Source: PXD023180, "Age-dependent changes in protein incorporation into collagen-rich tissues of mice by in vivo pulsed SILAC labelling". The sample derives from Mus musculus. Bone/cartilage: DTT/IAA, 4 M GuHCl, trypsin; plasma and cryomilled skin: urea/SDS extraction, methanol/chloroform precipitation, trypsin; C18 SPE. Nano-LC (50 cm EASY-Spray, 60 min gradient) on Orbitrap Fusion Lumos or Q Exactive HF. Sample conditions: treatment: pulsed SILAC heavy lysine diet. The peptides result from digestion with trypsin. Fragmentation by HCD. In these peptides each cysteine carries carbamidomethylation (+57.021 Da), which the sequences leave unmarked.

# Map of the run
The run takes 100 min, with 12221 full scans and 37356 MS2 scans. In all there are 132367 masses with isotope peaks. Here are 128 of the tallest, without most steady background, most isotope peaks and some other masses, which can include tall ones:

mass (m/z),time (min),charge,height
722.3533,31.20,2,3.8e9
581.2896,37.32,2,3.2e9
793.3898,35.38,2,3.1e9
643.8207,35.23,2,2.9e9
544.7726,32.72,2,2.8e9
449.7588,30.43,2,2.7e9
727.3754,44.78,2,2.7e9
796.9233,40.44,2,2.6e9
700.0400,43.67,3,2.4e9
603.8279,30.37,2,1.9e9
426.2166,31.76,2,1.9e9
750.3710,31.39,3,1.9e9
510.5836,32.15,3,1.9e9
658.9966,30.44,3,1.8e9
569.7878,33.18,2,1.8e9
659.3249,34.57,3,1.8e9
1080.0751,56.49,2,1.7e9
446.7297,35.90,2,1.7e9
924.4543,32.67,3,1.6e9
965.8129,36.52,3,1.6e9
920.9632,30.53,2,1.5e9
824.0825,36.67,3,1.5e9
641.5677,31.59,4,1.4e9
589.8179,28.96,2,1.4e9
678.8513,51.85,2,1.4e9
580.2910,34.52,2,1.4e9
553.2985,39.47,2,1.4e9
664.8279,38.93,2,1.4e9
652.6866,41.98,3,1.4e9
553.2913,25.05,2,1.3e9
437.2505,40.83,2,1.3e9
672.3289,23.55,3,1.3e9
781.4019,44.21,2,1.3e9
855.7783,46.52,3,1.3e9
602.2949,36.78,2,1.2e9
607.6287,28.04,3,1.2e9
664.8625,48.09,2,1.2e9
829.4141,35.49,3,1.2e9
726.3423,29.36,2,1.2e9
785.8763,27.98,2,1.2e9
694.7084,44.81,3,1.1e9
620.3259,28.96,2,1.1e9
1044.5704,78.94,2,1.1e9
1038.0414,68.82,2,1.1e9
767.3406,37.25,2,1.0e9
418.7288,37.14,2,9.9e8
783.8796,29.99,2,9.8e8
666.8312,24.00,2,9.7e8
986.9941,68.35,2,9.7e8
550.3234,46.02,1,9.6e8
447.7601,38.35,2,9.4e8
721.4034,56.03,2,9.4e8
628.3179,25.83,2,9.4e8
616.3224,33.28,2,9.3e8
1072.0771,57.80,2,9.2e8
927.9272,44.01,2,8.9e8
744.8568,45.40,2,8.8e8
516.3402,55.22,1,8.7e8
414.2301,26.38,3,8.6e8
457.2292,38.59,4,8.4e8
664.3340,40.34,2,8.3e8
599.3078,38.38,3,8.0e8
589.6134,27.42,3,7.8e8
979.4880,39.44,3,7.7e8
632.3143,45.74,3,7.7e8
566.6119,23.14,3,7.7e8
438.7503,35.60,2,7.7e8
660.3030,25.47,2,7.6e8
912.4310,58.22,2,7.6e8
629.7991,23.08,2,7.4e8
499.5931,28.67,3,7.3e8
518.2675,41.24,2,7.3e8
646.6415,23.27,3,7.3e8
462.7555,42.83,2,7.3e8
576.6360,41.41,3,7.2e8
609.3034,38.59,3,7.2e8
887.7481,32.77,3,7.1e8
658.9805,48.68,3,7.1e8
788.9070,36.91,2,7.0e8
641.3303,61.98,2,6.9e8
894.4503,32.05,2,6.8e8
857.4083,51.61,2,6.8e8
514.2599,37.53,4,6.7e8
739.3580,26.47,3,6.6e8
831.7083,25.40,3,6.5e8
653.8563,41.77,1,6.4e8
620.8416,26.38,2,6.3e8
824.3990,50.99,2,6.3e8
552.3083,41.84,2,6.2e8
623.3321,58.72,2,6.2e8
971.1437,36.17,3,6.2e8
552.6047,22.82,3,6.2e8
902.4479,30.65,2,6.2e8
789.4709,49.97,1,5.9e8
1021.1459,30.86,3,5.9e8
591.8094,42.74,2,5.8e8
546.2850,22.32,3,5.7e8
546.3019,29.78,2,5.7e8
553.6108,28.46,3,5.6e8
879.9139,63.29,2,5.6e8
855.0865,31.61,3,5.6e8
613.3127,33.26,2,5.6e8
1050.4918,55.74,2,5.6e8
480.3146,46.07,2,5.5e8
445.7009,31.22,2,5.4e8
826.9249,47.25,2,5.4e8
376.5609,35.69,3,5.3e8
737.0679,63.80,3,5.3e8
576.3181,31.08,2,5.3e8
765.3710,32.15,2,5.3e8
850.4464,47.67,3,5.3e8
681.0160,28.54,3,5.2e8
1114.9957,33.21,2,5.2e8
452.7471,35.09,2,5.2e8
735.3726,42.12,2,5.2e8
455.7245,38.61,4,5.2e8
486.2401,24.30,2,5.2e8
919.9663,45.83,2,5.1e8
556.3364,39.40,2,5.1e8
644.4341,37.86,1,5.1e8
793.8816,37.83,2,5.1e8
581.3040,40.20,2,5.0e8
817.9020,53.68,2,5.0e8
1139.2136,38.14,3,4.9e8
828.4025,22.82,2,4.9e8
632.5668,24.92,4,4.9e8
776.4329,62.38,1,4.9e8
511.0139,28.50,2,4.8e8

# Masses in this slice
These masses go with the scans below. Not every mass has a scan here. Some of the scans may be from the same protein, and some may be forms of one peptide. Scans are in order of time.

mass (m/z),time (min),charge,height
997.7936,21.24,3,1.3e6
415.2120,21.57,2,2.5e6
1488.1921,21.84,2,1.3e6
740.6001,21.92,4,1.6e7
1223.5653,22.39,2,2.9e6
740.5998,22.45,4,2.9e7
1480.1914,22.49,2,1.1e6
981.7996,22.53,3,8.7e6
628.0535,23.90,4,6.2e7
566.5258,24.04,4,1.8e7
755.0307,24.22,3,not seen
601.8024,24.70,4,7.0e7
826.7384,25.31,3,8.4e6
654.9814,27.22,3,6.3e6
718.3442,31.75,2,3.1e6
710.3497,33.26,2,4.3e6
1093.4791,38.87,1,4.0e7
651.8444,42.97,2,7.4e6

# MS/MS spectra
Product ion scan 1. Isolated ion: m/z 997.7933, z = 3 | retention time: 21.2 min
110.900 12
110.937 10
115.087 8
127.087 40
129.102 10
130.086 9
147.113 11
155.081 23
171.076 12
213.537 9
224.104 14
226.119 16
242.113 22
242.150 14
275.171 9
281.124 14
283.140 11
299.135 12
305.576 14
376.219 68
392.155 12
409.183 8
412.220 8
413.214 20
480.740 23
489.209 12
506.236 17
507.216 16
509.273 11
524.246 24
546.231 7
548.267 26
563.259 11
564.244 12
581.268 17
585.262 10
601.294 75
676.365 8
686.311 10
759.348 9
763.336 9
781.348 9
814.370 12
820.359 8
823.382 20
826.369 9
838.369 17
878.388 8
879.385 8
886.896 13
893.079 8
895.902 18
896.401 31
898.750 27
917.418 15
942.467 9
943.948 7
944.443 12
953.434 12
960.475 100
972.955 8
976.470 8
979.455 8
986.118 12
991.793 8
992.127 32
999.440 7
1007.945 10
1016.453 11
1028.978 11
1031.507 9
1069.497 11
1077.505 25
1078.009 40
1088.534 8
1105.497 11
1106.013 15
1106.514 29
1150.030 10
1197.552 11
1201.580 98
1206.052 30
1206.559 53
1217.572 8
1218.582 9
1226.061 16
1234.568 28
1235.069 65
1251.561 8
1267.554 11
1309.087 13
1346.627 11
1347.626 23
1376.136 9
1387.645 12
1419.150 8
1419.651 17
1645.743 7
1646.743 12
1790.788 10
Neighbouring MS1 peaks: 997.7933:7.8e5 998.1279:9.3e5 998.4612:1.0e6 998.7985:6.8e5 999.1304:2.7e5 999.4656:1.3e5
ID: GPSGPQGP[+15.9949]SGPP[+15.9949]GP[+15.9949]KGNSGEP[+15.9949]GAP[+15.9949]GNKGDTGAK - favoured, 75%
Protein: Collagen alpha-1(I) chain (Col1a1, P11087), if the peptide is right
Fragment annotation: 147.113 y1, 275.171 y3, 376.219 y4, 548.267 y6, 676.365 y7, 960.475 y10, 480.740 y10²⁺, 1031.507 y11, 1088.534 y12, 1201.580 y13, 601.294 y13²⁺, 1387.645 y15, 1645.743 y18, 823.382 y18²⁺, 943.948 y20²⁺, 1028.978 y22²⁺, 1077.505 y23²⁺, 1106.013 y24²⁺, 1206.052 y26²⁺, 1234.568 y27²⁺, 1419.150 y31²⁺, 155.081 b2, 242.113 b3, 299.135 b4, 524.246 b6, 581.268 b7, 781.348 b9, 838.369 b10, 1105.497 b13, 1346.627 b15, 759.348 b17²⁺, 1790.788 b20, 895.902 b20²⁺, 1016.453 b23²⁺, 129.102 y1-H2O, 130.086 y1-NH3, 942.467 y10-H2O, 814.370 y18-H2O²⁺, 1197.552 y26-NH3²⁺, 1226.061 y27-NH3²⁺, 224.104 b3-H2O, 281.124 b4-H2O, 506.236 b6-H2O, 507.216 b6-NH3, 563.259 b7-H2O, 564.244 b7-NH3, 763.336 b9-H2O, 820.359 b10-H2O, 917.418 b11-H2O, 886.896 b20-H2O²⁺, 1007.945 b23-NH3²⁺, 127.087 a2, 991.793 prec-H2O³⁺, 992.127 prec-NH3³⁺, 171.076 int. GP[+15.9949], 226.119 int. PQ, 242.150 int. P[+15.9949]K, 283.140 int. GPQ, 412.220 int. P[+15.9949]GP[+15.9949]K, 413.214 int. P[+15.9949]KGN, 509.273 int. PP[+15.9949]GP[+15.9949]K, 585.262 int. P[+15.9949]GNKGD, 896.401 b20²⁺ isotope, 944.443 y20²⁺ isotope, 1078.009 y23²⁺ isotope, 1106.514 y24²⁺ isotope, 1206.559 y26²⁺ isotope, 1235.069 y27²⁺ isotope, 1419.651 y31²⁺ isotope, 1646.743 y18 isotope

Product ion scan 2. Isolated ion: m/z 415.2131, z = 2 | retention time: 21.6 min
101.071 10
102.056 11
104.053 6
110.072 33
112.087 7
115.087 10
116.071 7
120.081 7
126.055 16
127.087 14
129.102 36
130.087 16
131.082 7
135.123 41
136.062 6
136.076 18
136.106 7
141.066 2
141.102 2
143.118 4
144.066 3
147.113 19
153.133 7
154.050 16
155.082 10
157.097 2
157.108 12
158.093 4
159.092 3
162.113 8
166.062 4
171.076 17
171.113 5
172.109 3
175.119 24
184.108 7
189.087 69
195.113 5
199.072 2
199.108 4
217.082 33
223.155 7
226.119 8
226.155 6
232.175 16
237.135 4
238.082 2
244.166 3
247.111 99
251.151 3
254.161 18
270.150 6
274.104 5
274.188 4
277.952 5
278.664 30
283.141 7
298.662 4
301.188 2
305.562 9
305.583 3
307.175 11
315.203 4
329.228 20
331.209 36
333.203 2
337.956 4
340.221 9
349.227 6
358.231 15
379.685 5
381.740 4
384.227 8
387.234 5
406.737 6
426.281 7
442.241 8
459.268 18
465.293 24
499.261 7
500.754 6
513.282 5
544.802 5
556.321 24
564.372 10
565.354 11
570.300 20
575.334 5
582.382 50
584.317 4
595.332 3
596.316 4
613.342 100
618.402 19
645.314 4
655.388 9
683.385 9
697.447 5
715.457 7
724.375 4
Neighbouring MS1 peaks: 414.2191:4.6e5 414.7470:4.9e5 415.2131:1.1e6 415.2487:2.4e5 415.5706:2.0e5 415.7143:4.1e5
ID: SEGPQGVR - secure, 99%
Protein: Collagen alpha-1(I) chain (Col1a1, P11087)
Fragment annotation: 175.119 y1, 274.188 y2, 331.209 y3, 459.268 y4, 556.321 y5, 278.664 y5²⁺, 613.342 y6, 307.175 y6²⁺, 217.082 b2, 274.104 b3, 157.108 y1-H2O, 158.093 y1-NH3, 442.241 y4-NH3, 270.150 y5-NH3²⁺, 596.316 y6-NH3, 298.662 y6-NH3²⁺, 724.375 y7-H2O, 199.072 b2-H2O, 189.087 a2, 283.141 int. GPQ, 101.071 Imm-Q, 102.056 Imm-E, 112.087 Imm-R-NH3

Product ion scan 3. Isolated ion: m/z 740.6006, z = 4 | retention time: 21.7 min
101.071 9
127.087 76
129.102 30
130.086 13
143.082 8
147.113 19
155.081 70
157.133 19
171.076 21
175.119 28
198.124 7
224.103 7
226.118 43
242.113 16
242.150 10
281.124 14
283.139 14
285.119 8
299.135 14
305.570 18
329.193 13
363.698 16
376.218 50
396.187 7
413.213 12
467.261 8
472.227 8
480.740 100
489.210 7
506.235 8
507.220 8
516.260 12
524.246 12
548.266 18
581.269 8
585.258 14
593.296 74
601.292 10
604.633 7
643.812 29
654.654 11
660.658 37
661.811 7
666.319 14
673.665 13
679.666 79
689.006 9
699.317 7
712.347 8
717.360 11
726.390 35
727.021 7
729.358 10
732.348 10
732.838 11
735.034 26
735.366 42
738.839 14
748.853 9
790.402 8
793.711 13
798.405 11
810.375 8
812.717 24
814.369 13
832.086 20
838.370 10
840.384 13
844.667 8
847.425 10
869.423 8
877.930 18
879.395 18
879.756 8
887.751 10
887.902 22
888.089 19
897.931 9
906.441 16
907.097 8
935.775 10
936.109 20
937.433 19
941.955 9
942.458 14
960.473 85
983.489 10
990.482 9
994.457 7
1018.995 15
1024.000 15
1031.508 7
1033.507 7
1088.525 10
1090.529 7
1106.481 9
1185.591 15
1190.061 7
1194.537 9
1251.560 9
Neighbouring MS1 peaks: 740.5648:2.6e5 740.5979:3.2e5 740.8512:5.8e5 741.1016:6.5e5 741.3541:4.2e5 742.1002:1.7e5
ID: GPSGPQGP[+15.9949]SGPP[+15.9949]GPKGNSGEPGAP[+15.9949]GNKGDTGAK - uncertain, 55% or GPSGPQGPSGP[+15.9949]P[+15.9949]GPKGNSGEPGAP[+15.9949]GNKGDTGAK - outside chance, 5% or GPSGPQGPSGPP[+15.9949]GP[+15.9949]KGNSGEPGAP[+15.9949]GNKGDTGAK - outside chance, 5%
Protein: Collagen alpha-1(I) chain (Col1a1, P11087), if the peptide is right
Fragment annotation, taking the likeliest candidate: 147.113 y1, 376.218 y4, 548.266 y6, 790.402 y8, 847.425 y9, 960.473 y10, 480.740 y10²⁺, 1031.508 y11, 516.260 y11²⁺, 1088.525 y12, 1185.591 y13, 593.296 y13²⁺, 727.021 y24³⁺, 1190.061 y26²⁺, 793.711 y26³⁺, 812.717 y27³⁺, 887.751 y29³⁺, 935.775 y31³⁺, 155.081 b2, 242.113 b3, 299.135 b4, 396.187 b5, 524.246 b6, 581.269 b7, 838.370 b10, 887.902 b20²⁺, 129.102 y1-H2O, 130.086 y1-NH3, 942.458 y10-H2O, 472.227 y10-NH3²⁺, 224.103 b3-H2O, 281.124 b4-H2O, 506.235 b6-H2O, 507.220 b6-NH3, 814.369 b19-H2O²⁺, 879.395 b20-NH3²⁺, 127.087 a2, 810.375 a10, 143.082 int. GP[+15.9949]-CO, 171.076 int. GP[+15.9949], 198.124 int. PQ-CO, 226.118 int. PQ, 283.139 int. GPQ, 285.119 int. P[+15.9949]GN, 413.213 int. P[+15.9949]GNK, 585.258 int. P[+15.9949]GNKGD, 101.071 Imm-Q, 888.089 y29³⁺ isotope, 936.109 y31³⁺ isotope

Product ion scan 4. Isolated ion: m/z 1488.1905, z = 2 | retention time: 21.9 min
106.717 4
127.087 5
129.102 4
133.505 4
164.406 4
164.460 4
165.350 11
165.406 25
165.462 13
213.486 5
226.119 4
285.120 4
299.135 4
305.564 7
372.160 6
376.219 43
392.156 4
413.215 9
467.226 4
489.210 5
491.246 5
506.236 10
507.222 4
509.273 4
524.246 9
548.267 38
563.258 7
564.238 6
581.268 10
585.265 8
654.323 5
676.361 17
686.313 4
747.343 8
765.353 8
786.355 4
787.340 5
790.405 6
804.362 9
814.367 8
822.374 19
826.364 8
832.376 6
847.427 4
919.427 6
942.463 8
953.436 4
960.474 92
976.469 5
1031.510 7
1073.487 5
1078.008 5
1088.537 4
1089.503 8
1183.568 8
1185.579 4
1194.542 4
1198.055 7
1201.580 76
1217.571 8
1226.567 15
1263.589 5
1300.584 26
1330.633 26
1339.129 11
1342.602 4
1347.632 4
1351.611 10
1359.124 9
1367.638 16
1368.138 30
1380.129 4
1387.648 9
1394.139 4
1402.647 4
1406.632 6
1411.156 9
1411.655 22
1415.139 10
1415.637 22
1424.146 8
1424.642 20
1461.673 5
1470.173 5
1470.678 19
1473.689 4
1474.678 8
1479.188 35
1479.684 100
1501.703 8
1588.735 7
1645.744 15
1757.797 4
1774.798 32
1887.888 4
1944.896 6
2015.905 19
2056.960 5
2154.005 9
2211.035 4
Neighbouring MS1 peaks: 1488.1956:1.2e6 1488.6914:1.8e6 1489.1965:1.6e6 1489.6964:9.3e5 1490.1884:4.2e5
ID: GPSGPQGPSGPP[+15.9949]GP[+15.9949]KGNSGEP[+15.9949]GAP[+15.9949]GNKGDTGAK - favoured, 70%
Protein: Collagen alpha-1(I) chain (Col1a1, P11087), if the peptide is right
Fragment annotation: 376.219 y4, 491.246 y5, 548.267 y6, 676.361 y7, 790.405 y8, 847.427 y9, 960.474 y10, 1031.510 y11, 1088.537 y12, 1201.580 y13, 1474.678 y16, 2056.960 y22, 2154.005 y23, 2211.035 y24, 1198.055 y26²⁺, 1226.567 y27²⁺, 1339.129 y29²⁺, 1367.638 y30²⁺, 1411.156 y31²⁺, 299.135 b4, 524.246 b6, 581.268 b7, 765.353 b9, 822.374 b10, 919.427 b11, 1089.503 b13, 1330.633 b15, 1387.648 b16, 1501.703 b17, 1588.735 b18, 1645.744 b19, 1774.798 b20, 2015.905 b23, 1300.584 b29²⁺, 1415.139 b32²⁺, 129.102 y1-H2O, 942.463 y10-H2O, 1183.568 y13-H2O, 1217.571 y27-H2O²⁺, 1359.124 y30-NH3²⁺, 1402.647 y31-NH3²⁺, 506.236 b6-H2O, 507.222 b6-NH3, 563.258 b7-H2O, 564.238 b7-NH3, 747.343 b9-H2O, 804.362 b10-H2O, 786.355 b18-NH3²⁺, 1342.602 b30-NH3²⁺, 1406.632 b32-NH3²⁺, 127.087 a2, 1479.188 prec-H2O²⁺, 1479.684 prec-NH3²⁺, 226.119 int. PQ, 285.120 int. P[+15.9949]GN, 413.215 int. P[+15.9949]KGN, 467.226 int. PSGPQ, 509.273 int. PP[+15.9949]GP[+15.9949]K, 585.265 int. P[+15.9949]GNKGD, 1368.138 y30²⁺ isotope, 1411.655 y31²⁺ isotope, 1415.637 b32²⁺ isotope

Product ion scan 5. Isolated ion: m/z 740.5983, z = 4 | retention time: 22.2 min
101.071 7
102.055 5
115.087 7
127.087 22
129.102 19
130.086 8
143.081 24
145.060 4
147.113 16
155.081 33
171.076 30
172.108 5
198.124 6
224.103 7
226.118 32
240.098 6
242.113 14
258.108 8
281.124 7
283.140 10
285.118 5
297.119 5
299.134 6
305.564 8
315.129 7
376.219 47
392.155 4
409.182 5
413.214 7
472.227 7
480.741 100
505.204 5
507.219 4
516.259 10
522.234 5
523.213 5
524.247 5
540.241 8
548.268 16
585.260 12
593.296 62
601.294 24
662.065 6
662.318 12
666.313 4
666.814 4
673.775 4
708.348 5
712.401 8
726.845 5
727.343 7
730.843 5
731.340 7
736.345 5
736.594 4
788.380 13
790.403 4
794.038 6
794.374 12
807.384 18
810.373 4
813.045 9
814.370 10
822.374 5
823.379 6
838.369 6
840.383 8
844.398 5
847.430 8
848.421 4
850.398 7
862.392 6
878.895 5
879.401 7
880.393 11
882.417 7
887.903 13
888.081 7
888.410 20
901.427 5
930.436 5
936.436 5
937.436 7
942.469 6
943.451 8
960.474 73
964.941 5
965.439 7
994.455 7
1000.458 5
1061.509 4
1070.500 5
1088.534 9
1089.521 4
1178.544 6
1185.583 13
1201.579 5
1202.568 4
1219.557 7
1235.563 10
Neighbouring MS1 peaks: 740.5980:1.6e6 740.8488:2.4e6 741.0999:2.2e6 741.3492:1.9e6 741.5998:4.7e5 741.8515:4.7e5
ID: GP[+15.9949]SGPQGPSGPP[+15.9949]GPKGNSGEPGAP[+15.9949]GNKGDTGAK - outside chance, 25% or GPSGP[+15.9949]QGPSGPP[+15.9949]GPKGNSGEPGAP[+15.9949]GNKGDTGAK - outside chance, 20% or GPSGPQGP[+15.9949]SGPP[+15.9949]GPKGNSGEPGAP[+15.9949]GNKGDTGAK - outside chance, 10%
Protein: Collagen alpha-1(I) chain (Col1a1, P11087), if the peptide is right
Fragment annotation, taking the likeliest candidate: 147.113 y1, 376.219 y4, 548.268 y6, 790.403 y8, 847.430 y9, 960.474 y10, 480.741 y10²⁺, 516.259 y11²⁺, 1088.534 y12, 1185.583 y13, 593.296 y13²⁺, 1061.509 y23²⁺, 788.380 y26³⁺, 807.384 y27³⁺, 882.417 y29³⁺, 901.427 y30³⁺, 930.436 y31³⁺, 171.076 b2, 258.108 b3, 315.129 b4, 540.241 b6, 838.369 b10, 823.379 b19²⁺, 887.903 b20²⁺, 936.436 b21²⁺, 964.941 b22²⁺, 1000.458 b23²⁺, 129.102 y1-H2O, 130.086 y1-NH3, 942.469 y10-H2O, 943.451 y10-NH3, 472.227 y10-NH3²⁺, 1201.579 y27-H2O²⁺, 240.098 b3-H2O, 297.119 b4-H2O, 522.234 b6-H2O, 523.213 b6-NH3, 814.370 b19-H2O²⁺, 878.895 b20-H2O²⁺, 143.081 a2, 810.373 a10, 736.345 prec-NH3⁴⁺, 127.087 int. GP-CO, 145.060 int. SG, 155.081 int. GP, 198.124 int. PQ-CO, 224.103 int. SGP-H2O, 226.118 int. PQ, 242.113 int. SGP, 283.140 int. GPQ, 285.118 int. P[+15.9949]GN, 299.134 int. GPSG, 413.214 int. P[+15.9949]GNK, 524.247 int. PQGPSG, 585.260 int. P[+15.9949]GNKGD, 101.071 Imm-Q, 102.055 Imm-E, 736.594 prec-NH3⁴⁺ isotope, 879.401 b20-H2O²⁺ isotope, 888.410 b20²⁺ isotope, 965.439 b22²⁺ isotope

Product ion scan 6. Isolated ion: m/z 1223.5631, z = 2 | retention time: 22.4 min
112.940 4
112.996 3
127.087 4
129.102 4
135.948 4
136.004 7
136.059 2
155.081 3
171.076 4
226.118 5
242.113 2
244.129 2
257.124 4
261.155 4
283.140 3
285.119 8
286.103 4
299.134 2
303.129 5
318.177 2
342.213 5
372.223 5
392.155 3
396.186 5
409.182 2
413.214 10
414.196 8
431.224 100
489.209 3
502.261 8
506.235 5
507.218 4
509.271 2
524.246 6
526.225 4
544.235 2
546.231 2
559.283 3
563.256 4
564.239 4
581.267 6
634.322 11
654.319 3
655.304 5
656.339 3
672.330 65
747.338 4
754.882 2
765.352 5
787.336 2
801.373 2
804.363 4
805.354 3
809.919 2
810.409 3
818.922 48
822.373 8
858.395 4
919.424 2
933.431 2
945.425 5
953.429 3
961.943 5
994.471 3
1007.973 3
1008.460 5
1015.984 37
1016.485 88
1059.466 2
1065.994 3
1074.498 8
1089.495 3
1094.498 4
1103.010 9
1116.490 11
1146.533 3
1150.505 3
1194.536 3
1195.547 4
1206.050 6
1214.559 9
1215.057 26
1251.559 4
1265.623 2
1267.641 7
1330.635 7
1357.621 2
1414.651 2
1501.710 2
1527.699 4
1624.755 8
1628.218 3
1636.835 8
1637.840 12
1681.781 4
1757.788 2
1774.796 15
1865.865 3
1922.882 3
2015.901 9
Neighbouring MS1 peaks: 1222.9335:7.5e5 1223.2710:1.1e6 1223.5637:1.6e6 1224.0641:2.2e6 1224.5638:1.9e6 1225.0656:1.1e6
ID: GPSGPQGPSGPP[+15.9949]GP[+15.9949]KGNSGEP[+15.9949]GAP[+15.9949]GNK - favoured, 75%
Protein: Collagen alpha-1(I) chain (Col1a1, P11087), if the peptide is right
Fragment annotation: 261.155 y2, 318.177 y3, 431.224 y4, 502.261 y5, 559.283 y6, 672.330 y7, 801.373 y8, 858.395 y9, 945.425 y10, 1059.466 y11, 1116.490 y12, 1357.621 y14, 1414.651 y15, 1527.699 y16, 1624.755 y17, 1681.781 y18, 1865.865 y20, 933.431 y20²⁺, 1922.882 y21, 961.943 y21²⁺, 1074.498 y23²⁺, 1103.010 y24²⁺, 1146.533 y25²⁺, 155.081 b2, 242.113 b3, 299.134 b4, 396.186 b5, 524.246 b6, 581.267 b7, 765.352 b9, 822.373 b10, 919.424 b11, 1089.495 b13, 1330.635 b15, 1501.710 b17, 1774.796 b20, 2015.901 b23, 1008.460 b23²⁺, 1150.505 b26²⁺, 129.102 y1-H2O, 244.129 y2-NH3, 413.214 y4-H2O, 414.196 y4-NH3, 655.304 y7-NH3, 953.429 y21-NH3²⁺, 1065.994 y23-NH3²⁺, 1094.498 y24-NH3²⁺, 506.235 b6-H2O, 507.218 b6-NH3, 563.256 b7-H2O, 564.239 b7-NH3, 747.338 b9-H2O, 804.363 b10-H2O, 805.354 b10-NH3, 127.087 a2, 1214.559 prec-H2O²⁺, 1215.057 prec-NH3²⁺, 171.076 int. P[+15.9949]G, 226.118 int. PQ, 283.140 int. GPQ, 285.119 int. P[+15.9949]GN, 509.271 int. PP[+15.9949]GP[+15.9949]K, 526.225 int. P[+15.9949]GAP[+15.9949]GN

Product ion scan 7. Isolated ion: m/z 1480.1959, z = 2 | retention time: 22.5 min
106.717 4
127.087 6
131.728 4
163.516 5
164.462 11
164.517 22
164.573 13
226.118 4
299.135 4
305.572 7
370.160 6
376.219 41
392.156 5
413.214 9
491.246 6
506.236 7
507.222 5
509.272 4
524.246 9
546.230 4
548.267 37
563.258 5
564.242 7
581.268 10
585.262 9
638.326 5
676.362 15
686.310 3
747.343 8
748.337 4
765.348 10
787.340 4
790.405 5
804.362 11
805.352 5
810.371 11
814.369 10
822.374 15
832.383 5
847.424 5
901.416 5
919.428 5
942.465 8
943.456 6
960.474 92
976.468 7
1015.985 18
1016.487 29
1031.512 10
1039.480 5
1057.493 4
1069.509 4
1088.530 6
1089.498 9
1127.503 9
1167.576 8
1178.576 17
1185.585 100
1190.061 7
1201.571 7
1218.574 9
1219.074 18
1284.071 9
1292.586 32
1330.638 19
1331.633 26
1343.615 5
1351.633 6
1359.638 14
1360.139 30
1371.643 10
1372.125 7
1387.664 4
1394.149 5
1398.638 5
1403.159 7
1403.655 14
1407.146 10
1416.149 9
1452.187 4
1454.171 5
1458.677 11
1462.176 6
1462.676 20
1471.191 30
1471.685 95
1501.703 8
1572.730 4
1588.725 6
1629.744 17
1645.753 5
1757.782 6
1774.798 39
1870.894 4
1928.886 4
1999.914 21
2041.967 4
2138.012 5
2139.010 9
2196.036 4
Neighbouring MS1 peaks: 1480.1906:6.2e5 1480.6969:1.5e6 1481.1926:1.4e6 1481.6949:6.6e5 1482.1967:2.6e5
ID: GPSGPQGPSGPP[+15.9949]GP[+15.9949]KGNSGEPGAP[+15.9949]GNKGDTGAK - favoured, 75%
Protein: Collagen alpha-1(I) chain (Col1a1, P11087), if the peptide is right
Fragment annotation: 376.219 y4, 491.246 y5, 548.267 y6, 676.362 y7, 790.405 y8, 847.424 y9, 960.474 y10, 1031.512 y11, 1088.530 y12, 1185.585 y13, 1371.643 y15, 1458.677 y16, 1572.730 y17, 1629.744 y18, 1870.894 y20, 2138.012 y23, 1069.509 y23²⁺, 1190.061 y26²⁺, 1218.574 y27²⁺, 1359.638 y30²⁺, 1403.159 y31²⁺, 299.135 b4, 524.246 b6, 581.268 b7, 765.348 b9, 822.374 b10, 919.428 b11, 1089.498 b13, 1330.638 b15, 1387.664 b16, 1501.703 b17, 1588.725 b18, 1645.753 b19, 1774.798 b20, 1928.886 b22, 1999.914 b23, 1292.586 b29²⁺, 1407.146 b32²⁺, 942.465 y10-H2O, 943.456 y10-NH3, 1167.576 y13-H2O, 1394.149 y31-H2O²⁺, 506.236 b6-H2O, 507.222 b6-NH3, 563.258 b7-H2O, 564.242 b7-NH3, 747.343 b9-H2O, 804.362 b10-H2O, 805.352 b10-NH3, 901.416 b11-H2O, 814.369 b19-H2O²⁺, 1757.782 b20-NH3, 1284.071 b29-NH3²⁺, 1398.638 b32-NH3²⁺, 127.087 a2, 1471.191 prec-H2O²⁺, 1471.685 prec-NH3²⁺, 226.118 int. PQ, 413.214 int. P[+15.9949]KGN, 509.272 int. PP[+15.9949]GP[+15.9949]K, 585.262 int. P[+15.9949]GNKGD, 1219.074 y27²⁺ isotope, 1331.633 b15 isotope, 1360.139 y30²⁺ isotope, 1403.655 y31²⁺ isotope, 2139.010 y23 isotope

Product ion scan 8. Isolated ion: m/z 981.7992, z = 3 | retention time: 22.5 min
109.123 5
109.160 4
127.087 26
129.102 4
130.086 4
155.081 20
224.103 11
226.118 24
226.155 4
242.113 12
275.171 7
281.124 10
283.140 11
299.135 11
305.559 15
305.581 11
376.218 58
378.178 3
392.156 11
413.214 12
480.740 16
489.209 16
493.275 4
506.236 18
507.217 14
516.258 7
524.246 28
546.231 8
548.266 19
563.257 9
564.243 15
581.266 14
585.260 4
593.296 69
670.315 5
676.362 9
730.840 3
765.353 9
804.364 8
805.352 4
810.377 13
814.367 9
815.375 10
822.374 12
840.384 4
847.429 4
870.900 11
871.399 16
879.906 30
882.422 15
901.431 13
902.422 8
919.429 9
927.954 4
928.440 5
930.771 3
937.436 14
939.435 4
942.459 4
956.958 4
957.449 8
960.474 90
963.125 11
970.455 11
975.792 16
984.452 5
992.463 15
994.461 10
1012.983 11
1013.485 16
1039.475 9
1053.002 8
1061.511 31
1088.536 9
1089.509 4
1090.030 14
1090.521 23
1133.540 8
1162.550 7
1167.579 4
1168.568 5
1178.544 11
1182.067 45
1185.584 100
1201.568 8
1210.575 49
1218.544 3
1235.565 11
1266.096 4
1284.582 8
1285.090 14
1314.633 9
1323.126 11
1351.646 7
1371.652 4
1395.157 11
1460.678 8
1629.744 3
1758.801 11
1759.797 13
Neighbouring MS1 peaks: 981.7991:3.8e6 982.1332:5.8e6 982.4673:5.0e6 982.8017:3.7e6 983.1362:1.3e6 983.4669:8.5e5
ID: GPSGPQGPSGPP[+15.9949]GPKGNSGEPGAP[+15.9949]GNKGDTGAK - favoured, 75%
Protein: Collagen alpha-1(I) chain (Col1a1, P11087), if the peptide is right
Fragment annotation: 275.171 y3, 376.218 y4, 548.266 y6, 676.362 y7, 847.429 y9, 960.474 y10, 480.740 y10²⁺, 516.258 y11²⁺, 1088.536 y12, 1185.584 y13, 593.296 y13²⁺, 927.954 y20²⁺, 1012.983 y22²⁺, 1061.511 y23²⁺, 1090.030 y24²⁺, 1133.540 y25²⁺, 1182.067 y26²⁺, 1210.575 y27²⁺, 1323.126 y29²⁺, 1351.646 y30²⁺, 901.431 y30³⁺, 1395.157 y31²⁺, 155.081 b2, 242.113 b3, 299.135 b4, 524.246 b6, 581.266 b7, 765.353 b9, 822.374 b10, 919.429 b11, 1314.633 b15, 1371.652 b16, 1629.744 b19, 815.375 b19²⁺, 1758.801 b20, 879.906 b20²⁺, 928.440 b21²⁺, 992.463 b23²⁺, 1284.582 b29²⁺, 129.102 y1-H2O, 130.086 y1-NH3, 942.459 y10-H2O, 1167.579 y13-H2O, 1168.568 y13-NH3, 1053.002 y23-NH3²⁺, 1201.568 y27-H2O²⁺, 1266.096 y28-NH3²⁺, 224.103 b3-H2O, 281.124 b4-H2O, 378.178 b5-H2O, 506.236 b6-H2O, 507.217 b6-NH3, 563.257 b7-H2O, 564.243 b7-NH3, 804.364 b10-H2O, 805.352 b10-NH3, 870.900 b20-H2O²⁺, 871.399 b20-NH3²⁺, 127.087 a2, 975.792 prec-H2O³⁺, 226.118 int. PQ, 226.155 int. PK, 283.140 int. GPQ, 413.214 int. P[+15.9949]GNK, 493.275 int. PP[+15.9949]GPK, 585.260 int. P[+15.9949]GNKGD, 1013.485 y22²⁺ isotope, 1285.090 b29²⁺ isotope, 1759.797 b20 isotope

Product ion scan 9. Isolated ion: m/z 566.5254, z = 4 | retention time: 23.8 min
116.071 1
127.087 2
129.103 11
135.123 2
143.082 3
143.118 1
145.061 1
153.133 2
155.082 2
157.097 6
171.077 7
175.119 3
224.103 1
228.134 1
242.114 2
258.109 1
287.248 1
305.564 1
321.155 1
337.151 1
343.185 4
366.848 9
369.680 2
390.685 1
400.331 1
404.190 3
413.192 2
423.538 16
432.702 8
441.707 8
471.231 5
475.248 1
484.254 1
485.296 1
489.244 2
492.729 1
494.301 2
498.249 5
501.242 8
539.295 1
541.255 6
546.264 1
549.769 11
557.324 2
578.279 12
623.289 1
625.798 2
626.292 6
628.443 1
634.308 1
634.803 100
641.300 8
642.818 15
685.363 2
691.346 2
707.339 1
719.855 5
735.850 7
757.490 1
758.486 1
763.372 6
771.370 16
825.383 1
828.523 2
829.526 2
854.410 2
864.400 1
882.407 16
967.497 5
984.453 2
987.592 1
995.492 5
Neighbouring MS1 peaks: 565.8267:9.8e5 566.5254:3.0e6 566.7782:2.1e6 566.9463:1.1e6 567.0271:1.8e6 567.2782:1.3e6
ID: GARGEP[+15.9949]GPSGLP[+15.9949]GPP[+15.9949]GERGGP[+15.9949]GSR - favoured, 70%
Protein: Collagen alpha-1(I) chain (Col1a1, P11087), if the peptide is right
Fragment annotation: 175.119 y1, 489.244 y5, 546.264 y6, 501.242 y10²⁺, 549.769 y11²⁺, 366.848 y11³⁺, 578.279 y12²⁺, 634.803 y13²⁺, 423.538 y13³⁺, 691.346 y14²⁺, 719.855 y15²⁺, 763.372 y16²⁺, 471.231 b5, 641.300 b7, 321.155 b7²⁺, 369.680 b8²⁺, 825.383 b9, 413.192 b9²⁺, 882.407 b10, 441.707 b10²⁺, 995.492 b11, 498.249 b11²⁺, 984.453 y10-NH3, 492.729 y10-NH3²⁺, 541.255 y11-NH3²⁺, 625.798 y13-H2O²⁺, 626.292 y13-NH3²⁺, 623.289 b7-H2O, 404.190 b9-H2O²⁺, 864.400 b10-H2O, 432.702 b10-H2O²⁺, 854.410 a10, 967.497 a11, 127.087 int. GP-CO, 143.082 int. P[+15.9949]G-CO, 145.061 int. SG, 155.082 int. GP, 171.077 int. P[+15.9949]G, 224.103 int. GPS-H2O, 242.114 int. GPS, 258.109 int. P[+15.9949]GS

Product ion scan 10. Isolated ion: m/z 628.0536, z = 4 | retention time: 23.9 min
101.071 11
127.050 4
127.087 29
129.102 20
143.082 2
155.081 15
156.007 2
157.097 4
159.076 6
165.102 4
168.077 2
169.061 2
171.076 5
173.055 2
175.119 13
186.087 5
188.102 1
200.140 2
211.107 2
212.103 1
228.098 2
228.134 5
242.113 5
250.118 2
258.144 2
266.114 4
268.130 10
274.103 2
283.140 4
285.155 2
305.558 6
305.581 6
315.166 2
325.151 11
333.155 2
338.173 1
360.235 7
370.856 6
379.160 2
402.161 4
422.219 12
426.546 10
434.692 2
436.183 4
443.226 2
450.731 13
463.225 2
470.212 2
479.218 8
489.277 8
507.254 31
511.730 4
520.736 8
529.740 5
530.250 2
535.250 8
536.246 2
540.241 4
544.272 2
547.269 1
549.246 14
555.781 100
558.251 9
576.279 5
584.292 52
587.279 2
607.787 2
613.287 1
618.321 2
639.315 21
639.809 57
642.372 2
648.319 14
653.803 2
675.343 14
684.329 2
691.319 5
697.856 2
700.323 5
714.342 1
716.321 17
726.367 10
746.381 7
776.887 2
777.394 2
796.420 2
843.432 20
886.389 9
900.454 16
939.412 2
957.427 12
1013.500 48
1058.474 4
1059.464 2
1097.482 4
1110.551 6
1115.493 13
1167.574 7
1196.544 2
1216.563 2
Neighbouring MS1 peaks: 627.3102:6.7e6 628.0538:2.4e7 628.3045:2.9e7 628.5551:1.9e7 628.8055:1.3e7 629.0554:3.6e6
ID: GDTGAKGEP[+15.9949]GATGVQGPP[+15.9949]GPAGEEGKR - favoured, 75%
Protein: Collagen alpha-1(I) chain (Col1a1, P11087), if the peptide is right
Fragment annotation: 175.119 y1, 360.235 y3, 489.277 y4, 618.321 y5, 675.343 y6, 338.173 y6²⁺, 746.381 y7, 843.432 y8, 422.219 y8²⁺, 900.454 y9, 450.731 y9²⁺, 1013.500 y10, 507.254 y10²⁺, 1110.551 y11, 555.781 y11²⁺, 370.856 y11³⁺, 1167.574 y12, 584.292 y12²⁺, 648.319 y13²⁺, 697.856 y14²⁺, 726.367 y15²⁺, 776.887 y16²⁺, 173.055 b2, 274.103 b3, 402.161 b5, 587.279 b7, 716.321 b8, 886.389 b10, 957.427 b11, 479.218 b11²⁺, 1058.474 b12, 529.740 b12²⁺, 1115.493 b13, 558.251 b13²⁺, 607.787 b14²⁺, 700.323 b16²⁺, 547.269 y11-NH3²⁺, 639.315 y13-H2O²⁺, 639.809 y13-NH3²⁺, 434.692 b10-H2O²⁺, 939.412 b11-H2O, 470.212 b11-H2O²⁺, 520.736 b12-H2O²⁺, 1097.482 b13-H2O, 549.246 b13-H2O²⁺, 1196.544 b14-H2O, 691.319 b16-H2O²⁺, 127.087 int. GP-CO, 129.102 int. GV-CO, 143.082 int. P[+15.9949]G-CO, 155.081 int. GP, 157.097 int. GV, 159.076 int. TG, 171.076 int. P[+15.9949]G, 186.087 int. QG, 200.140 int. AK, 211.107 int. PP[+15.9949], 228.134 int. VQ, 242.113 int. P[+15.9949]GA, 258.144 int. TGV, 268.130 int. GPP[+15.9949], 283.140 int. QGP, 285.155 int. GVQ, 315.166 int. KGE, 325.151 int. GPP[+15.9949]G, 101.071 Imm-Q, 777.394 y16²⁺ isotope

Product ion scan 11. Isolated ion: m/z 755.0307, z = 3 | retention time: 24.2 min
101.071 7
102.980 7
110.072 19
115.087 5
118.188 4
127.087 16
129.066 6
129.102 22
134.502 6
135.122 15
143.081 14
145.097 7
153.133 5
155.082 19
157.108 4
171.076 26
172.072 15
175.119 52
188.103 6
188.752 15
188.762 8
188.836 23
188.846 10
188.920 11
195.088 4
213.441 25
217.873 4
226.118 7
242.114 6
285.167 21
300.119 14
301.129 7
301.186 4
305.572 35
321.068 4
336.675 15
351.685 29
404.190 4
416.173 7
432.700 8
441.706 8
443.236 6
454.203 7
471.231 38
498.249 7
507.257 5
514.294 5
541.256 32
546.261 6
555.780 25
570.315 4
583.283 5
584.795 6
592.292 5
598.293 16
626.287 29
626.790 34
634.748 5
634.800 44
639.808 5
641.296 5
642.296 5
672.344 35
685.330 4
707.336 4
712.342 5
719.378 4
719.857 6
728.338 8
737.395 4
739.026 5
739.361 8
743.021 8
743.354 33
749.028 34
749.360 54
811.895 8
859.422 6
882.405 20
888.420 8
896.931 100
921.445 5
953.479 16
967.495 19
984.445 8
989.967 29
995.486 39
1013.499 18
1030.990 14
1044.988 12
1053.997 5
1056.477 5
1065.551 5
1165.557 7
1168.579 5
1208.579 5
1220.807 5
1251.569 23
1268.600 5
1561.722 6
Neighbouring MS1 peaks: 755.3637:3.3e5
ID: GARGEP[+15.9949]GPSGLP[+15.9949]GPP[+15.9949]GERGGP[+15.9949]GSR - favoured, 70%
Protein: Collagen alpha-1(I) chain (Col1a1, P11087), if the peptide is right
Fragment annotation: 175.119 y1, 546.261 y6, 351.685 y7²⁺, 888.420 y9, 1268.600 y13, 634.800 y13²⁺, 719.857 y15²⁺, 811.895 y17²⁺, 896.931 y19²⁺, 989.967 y21²⁺, 712.342 y22³⁺, 129.066 b2, 285.167 b3, 471.231 b5, 641.296 b7, 882.405 b10, 441.706 b10²⁺, 995.486 b11, 498.249 b11²⁺, 1165.557 b13, 583.283 b13²⁺, 1561.722 b17, 859.422 b18²⁺, 1044.988 b23²⁺, 157.108 y1-H2O, 685.330 y7-NH3, 984.445 y10-NH3, 541.256 y11-NH3²⁺, 1251.569 y13-NH3, 626.287 y13-NH3²⁺, 454.203 b5-NH3, 404.190 b9-H2O²⁺, 432.700 b10-H2O²⁺, 101.071 a2, 443.236 a5, 967.495 a11, 749.028 prec-H2O³⁺, 749.360 prec-NH3³⁺, 127.087 int. GP-CO, 143.081 int. P[+15.9949]G-CO, 155.082 int. GP, 171.076 int. P[+15.9949]G, 242.114 int. GPS, 300.119 int. GEP[+15.9949], 626.790 y13-NH3²⁺ isotope

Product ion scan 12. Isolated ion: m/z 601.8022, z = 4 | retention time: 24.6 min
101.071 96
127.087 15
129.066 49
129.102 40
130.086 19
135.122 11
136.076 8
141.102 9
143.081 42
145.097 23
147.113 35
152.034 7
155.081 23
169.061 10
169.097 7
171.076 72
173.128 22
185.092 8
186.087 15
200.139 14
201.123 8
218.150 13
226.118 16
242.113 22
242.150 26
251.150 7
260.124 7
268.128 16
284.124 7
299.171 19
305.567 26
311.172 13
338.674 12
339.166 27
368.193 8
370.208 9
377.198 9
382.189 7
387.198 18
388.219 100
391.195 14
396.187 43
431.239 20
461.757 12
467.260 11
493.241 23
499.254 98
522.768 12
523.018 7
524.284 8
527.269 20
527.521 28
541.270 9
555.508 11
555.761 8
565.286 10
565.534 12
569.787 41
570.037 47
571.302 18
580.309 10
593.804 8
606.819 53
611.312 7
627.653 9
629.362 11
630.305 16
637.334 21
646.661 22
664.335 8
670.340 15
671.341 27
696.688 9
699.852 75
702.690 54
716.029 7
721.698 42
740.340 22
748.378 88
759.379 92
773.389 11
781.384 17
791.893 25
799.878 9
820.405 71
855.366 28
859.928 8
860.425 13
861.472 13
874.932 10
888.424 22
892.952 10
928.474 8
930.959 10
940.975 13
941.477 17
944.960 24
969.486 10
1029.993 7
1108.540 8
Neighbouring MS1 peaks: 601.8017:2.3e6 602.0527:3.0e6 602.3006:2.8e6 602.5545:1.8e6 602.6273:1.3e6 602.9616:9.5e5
ID: GAP[+15.9949]GPAGP[+15.9949]KGSPGEAGRP[+15.9949]GEAGLP[+15.9949]GAK - favoured, 65%
Protein: Collagen alpha-1(I) chain (Col1a1, P11087), if the peptide is right
Fragment annotation: 147.113 y1, 218.150 y2, 388.219 y4, 629.362 y7, 928.474 y10, 571.302 y12²⁺, 606.819 y13²⁺, 671.341 y14²⁺, 699.852 y15²⁺, 748.378 y16²⁺, 499.254 y16³⁺, 791.893 y17²⁺, 820.405 y18²⁺, 940.975 y20²⁺, 627.653 y20³⁺, 969.486 y21²⁺, 646.661 y21³⁺, 670.340 y22³⁺, 702.690 y23³⁺, 721.698 y24³⁺, 759.379 y25³⁺, 569.787 y25⁴⁺, 129.066 b2, 242.113 b3, 396.187 b5, 888.424 b20²⁺, 129.102 y1-H2O, 130.086 y1-NH3, 200.139 y2-H2O, 201.123 y2-NH3, 370.208 y4-H2O, 101.071 a2, 368.193 a5, 127.087 int. GP-CO, 141.102 int. PA-CO, 143.081 int. P[+15.9949]G-CO, 155.081 int. GP, 169.097 int. PA, 171.076 int. P[+15.9949]G, 185.092 int. AP[+15.9949], 226.118 int. GPA, 242.150 int. P[+15.9949]K, 268.128 int. P[+15.9949]GP, 284.124 int. PGE, 299.171 int. GP[+15.9949]K, 339.166 int. AP[+15.9949]GP, 467.260 int. PAGP[+15.9949]K, 524.284 int. PAGP[+15.9949]KG, 570.037 y25⁴⁺ isotope, 941.477 y20²⁺ isotope

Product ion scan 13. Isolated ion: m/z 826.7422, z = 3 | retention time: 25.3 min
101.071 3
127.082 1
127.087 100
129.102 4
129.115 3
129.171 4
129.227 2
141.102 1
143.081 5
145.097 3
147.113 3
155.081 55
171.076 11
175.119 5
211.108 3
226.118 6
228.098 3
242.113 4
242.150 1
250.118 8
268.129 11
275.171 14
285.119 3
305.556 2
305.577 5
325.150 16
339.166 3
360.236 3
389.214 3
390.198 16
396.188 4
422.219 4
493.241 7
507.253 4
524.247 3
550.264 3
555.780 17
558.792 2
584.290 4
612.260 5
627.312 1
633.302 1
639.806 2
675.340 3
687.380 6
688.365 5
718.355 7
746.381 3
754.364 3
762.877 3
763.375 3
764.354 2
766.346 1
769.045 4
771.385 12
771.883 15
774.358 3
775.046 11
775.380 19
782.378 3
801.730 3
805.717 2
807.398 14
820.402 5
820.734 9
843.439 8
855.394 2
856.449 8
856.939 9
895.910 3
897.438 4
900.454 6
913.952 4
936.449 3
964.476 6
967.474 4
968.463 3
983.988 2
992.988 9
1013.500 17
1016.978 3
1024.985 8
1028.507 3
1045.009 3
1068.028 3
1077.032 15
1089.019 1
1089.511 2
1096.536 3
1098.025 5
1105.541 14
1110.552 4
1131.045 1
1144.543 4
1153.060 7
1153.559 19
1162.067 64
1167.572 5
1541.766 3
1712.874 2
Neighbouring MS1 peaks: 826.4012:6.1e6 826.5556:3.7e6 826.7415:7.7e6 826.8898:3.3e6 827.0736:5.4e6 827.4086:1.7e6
ID: GDTGAKGEPGATGVQGPPGPAGEEGKR with an M+1 precursor - favoured, 75%
Protein: Collagen alpha-1(I) chain (Col1a1, P11087), if the peptide is right
Fragment annotation: 175.119 y1, 360.236 y3, 675.340 y6, 746.381 y7, 843.439 y8, 422.219 y8²⁺, 900.454 y9, 807.398 y26³⁺, 820.402 prec-H2O³⁺, 820.734 prec-NH3³⁺, 101.071 Imm-Q

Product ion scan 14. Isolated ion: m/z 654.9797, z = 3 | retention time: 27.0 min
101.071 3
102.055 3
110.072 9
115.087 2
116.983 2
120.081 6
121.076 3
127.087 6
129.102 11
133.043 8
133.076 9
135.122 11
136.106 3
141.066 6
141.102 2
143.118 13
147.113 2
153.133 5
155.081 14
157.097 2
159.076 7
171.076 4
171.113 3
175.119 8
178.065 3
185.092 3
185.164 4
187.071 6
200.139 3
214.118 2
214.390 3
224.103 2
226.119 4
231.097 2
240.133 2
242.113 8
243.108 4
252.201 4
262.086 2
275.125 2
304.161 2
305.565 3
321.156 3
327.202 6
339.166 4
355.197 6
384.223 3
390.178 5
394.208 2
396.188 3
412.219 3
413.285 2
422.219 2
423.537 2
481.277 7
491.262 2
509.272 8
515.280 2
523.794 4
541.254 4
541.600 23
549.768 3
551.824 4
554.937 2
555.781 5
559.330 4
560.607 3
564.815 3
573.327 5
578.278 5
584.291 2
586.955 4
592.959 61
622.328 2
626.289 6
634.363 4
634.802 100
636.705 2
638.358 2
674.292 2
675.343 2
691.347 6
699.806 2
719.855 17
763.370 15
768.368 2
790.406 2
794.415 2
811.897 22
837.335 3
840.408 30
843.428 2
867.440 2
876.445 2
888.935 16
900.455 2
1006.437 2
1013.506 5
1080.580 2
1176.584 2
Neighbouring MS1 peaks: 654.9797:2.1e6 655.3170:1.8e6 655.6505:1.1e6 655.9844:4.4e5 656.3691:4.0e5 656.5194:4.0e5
ID: GEPGPSGLP[+15.9949]GPP[+15.9949]GERGGP[+15.9949]GSR - favoured, 65%
Protein: Collagen alpha-1(I) chain (Col1a1, P11087), if the peptide is right
Fragment annotation: 175.119 y1, 549.768 y11²⁺, 578.278 y12²⁺, 634.802 y13²⁺, 691.347 y14²⁺, 719.855 y15²⁺, 763.370 y16²⁺, 811.897 y17²⁺, 840.408 y18²⁺, 560.607 y18³⁺, 888.935 y19²⁺, 592.959 y19³⁺, 187.071 b2, 541.254 y11-NH3²⁺, 626.289 y13-NH3²⁺, 159.076 a2, 224.103 int. GPS-H2O, 242.113 int. GPS, 339.166 int. PGPS, 355.197 int. PSGL, 396.188 int. PGPSG, 509.272 int. PGPSGL, 102.055 Imm-E

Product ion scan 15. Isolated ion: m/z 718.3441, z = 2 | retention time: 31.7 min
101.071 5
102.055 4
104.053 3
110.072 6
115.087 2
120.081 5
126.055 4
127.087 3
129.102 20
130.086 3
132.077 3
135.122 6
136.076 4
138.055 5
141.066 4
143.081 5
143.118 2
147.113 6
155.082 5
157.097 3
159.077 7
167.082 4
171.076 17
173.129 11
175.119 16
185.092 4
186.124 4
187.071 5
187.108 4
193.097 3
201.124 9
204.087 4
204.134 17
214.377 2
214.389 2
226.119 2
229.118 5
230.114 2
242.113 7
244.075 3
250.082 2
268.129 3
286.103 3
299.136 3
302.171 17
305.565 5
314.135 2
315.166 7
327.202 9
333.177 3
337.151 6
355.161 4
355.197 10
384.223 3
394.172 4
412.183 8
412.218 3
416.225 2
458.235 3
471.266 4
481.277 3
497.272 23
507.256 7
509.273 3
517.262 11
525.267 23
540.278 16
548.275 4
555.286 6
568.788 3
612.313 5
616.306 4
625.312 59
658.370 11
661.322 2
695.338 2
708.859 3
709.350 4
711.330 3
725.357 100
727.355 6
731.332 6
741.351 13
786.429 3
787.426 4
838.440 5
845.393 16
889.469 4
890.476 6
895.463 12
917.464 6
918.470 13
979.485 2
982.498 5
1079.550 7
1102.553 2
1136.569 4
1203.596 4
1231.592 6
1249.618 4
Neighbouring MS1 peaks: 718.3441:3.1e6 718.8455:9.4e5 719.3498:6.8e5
ID: GEP[+15.9949]GPSGLP[+15.9949]GPPGER - favoured, 75%
Protein: Collagen alpha-1(I) chain (Col1a1, P11087), if the peptide is right
Fragment annotation: 175.119 y1, 458.235 y4, 555.286 y5, 612.313 y6, 725.357 y7, 838.440 y8, 895.463 y9, 982.498 y10, 1079.550 y11, 540.278 y11²⁺, 1136.569 y12, 568.788 y12²⁺, 1249.618 y13, 625.312 y13²⁺, 187.071 b2, 711.330 b8, 616.306 y13-H2O²⁺, 159.077 a2, 242.113 int. GPS, 268.129 int. P[+15.9949]GP, 299.136 int. GPSG, 355.161 int. P[+15.9949]GPS, 355.197 int. PSGL, 412.183 int. P[+15.9949]GPSG, 525.267 int. P[+15.9949]GPSGL, 102.055 Imm-E

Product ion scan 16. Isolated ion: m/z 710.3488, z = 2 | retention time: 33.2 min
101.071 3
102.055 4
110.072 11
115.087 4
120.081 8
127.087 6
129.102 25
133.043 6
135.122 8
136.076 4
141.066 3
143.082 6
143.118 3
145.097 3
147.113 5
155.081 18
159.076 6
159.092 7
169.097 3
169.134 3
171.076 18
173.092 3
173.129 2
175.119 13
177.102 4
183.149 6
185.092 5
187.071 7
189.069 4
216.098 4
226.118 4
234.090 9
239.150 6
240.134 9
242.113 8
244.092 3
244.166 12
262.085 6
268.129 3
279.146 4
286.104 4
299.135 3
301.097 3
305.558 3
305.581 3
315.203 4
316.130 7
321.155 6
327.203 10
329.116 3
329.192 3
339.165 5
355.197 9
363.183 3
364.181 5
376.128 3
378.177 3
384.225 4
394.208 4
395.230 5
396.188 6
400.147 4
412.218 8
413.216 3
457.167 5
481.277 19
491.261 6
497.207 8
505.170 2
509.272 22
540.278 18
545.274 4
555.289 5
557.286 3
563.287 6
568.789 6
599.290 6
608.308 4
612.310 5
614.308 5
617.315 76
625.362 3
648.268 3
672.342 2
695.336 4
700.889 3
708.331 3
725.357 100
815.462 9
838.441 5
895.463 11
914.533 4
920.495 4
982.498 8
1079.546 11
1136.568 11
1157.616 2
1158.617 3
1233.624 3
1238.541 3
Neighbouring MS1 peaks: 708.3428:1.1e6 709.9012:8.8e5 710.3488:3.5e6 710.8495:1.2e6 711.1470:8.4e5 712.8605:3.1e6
ID: GEPGPSGLP[+15.9949]GPPGER - probable, 90%
Protein: Collagen alpha-1(I) chain (Col1a1, P11087)
Fragment annotation: 175.119 y1, 555.289 y5, 612.310 y6, 725.357 y7, 363.183 y7²⁺, 838.441 y8, 895.463 y9, 982.498 y10, 1079.546 y11, 540.278 y11²⁺, 1136.568 y12, 568.789 y12²⁺, 1233.624 y13, 617.315 y13²⁺, 187.071 b2, 695.336 b8, 708.331 y7-NH3, 608.308 y13-H2O²⁺, 159.076 a2, 242.113 int. GPS, 268.129 int. P[+15.9949]GP, 299.135 int. GPSG, 339.165 int. PGPS, 355.197 int. PSGL, 396.188 int. PGPSG, 509.272 int. PGPSGL, 102.055 Imm-E

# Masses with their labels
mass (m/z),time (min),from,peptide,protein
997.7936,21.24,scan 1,GPSGPQGP[+15.9949]SGPP[+15.9949]GP[+15.9949]KGNSGEP[+15.9949]GAP[+15.9949]GNKGDTGAK (uncertain),"Col1a1, if the peptide is right"
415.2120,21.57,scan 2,SEGPQGVR,Col1a1
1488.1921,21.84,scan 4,GPSGPQGPSGPP[+15.9949]GP[+15.9949]KGNSGEP[+15.9949]GAP[+15.9949]GNKGDTGAK (uncertain),"Col1a1, if the peptide is right"
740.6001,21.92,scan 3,GPSGPQGP[+15.9949]SGPP[+15.9949]GPKGNSGEPGAP[+15.9949]GNKGDTGAK (uncertain),"Col1a1, if the peptide is right"
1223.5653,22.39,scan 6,GPSGPQGPSGPP[+15.9949]GP[+15.9949]KGNSGEP[+15.9949]GAP[+15.9949]GNK (uncertain),"Col1a1, if the peptide is right"
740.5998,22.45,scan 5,GP[+15.9949]SGPQGPSGPP[+15.9949]GPKGNSGEPGAP[+15.9949]GNKGDTGAK (only a guess),"Col1a1, if the peptide is right"
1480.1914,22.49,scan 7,GPSGPQGPSGPP[+15.9949]GP[+15.9949]KGNSGEPGAP[+15.9949]GNKGDTGAK (uncertain),"Col1a1, if the peptide is right"
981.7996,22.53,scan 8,GPSGPQGPSGPP[+15.9949]GPKGNSGEPGAP[+15.9949]GNKGDTGAK (uncertain),"Col1a1, if the peptide is right"
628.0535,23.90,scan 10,GDTGAKGEP[+15.9949]GATGVQGPP[+15.9949]GPAGEEGKR (uncertain),"Col1a1, if the peptide is right"
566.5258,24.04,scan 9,GARGEP[+15.9949]GPSGLP[+15.9949]GPP[+15.9949]GERGGP[+15.9949]GSR (uncertain),"Col1a1, if the peptide is right"
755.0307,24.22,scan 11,GARGEP[+15.9949]GPSGLP[+15.9949]GPP[+15.9949]GERGGP[+15.9949]GSR (uncertain),"Col1a1, if the peptide is right"
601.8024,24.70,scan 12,GAP[+15.9949]GPAGP[+15.9949]KGSPGEAGRP[+15.9949]GEAGLP[+15.9949]GAK (uncertain),"Col1a1, if the peptide is right"
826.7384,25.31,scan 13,GDTGAKGEPGATGVQGPPGPAGEEGKR with an M+1 precursor (uncertain),"Col1a1, if the peptide is right"
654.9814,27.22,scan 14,GEPGPSGLP[+15.9949]GPP[+15.9949]GERGGP[+15.9949]GSR (uncertain),"Col1a1, if the peptide is right"
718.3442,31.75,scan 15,GEP[+15.9949]GPSGLP[+15.9949]GPPGER (uncertain),"Col1a1, if the peptide is right"
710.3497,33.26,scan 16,GEPGPSGLP[+15.9949]GPPGER,Col1a1
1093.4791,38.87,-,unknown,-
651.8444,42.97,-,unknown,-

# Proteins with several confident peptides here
- Scans 2 and 16: 2 peptides of Collagen alpha-1(I) chain (Col1a1, P11087). These scans cover residues 352-359 and 462-476 of its 1453 residues. Scans 1, 3, 4, 5, 6, 7, 8, 9, 10, 11, 12, 13, 14 and 15 may belong here too.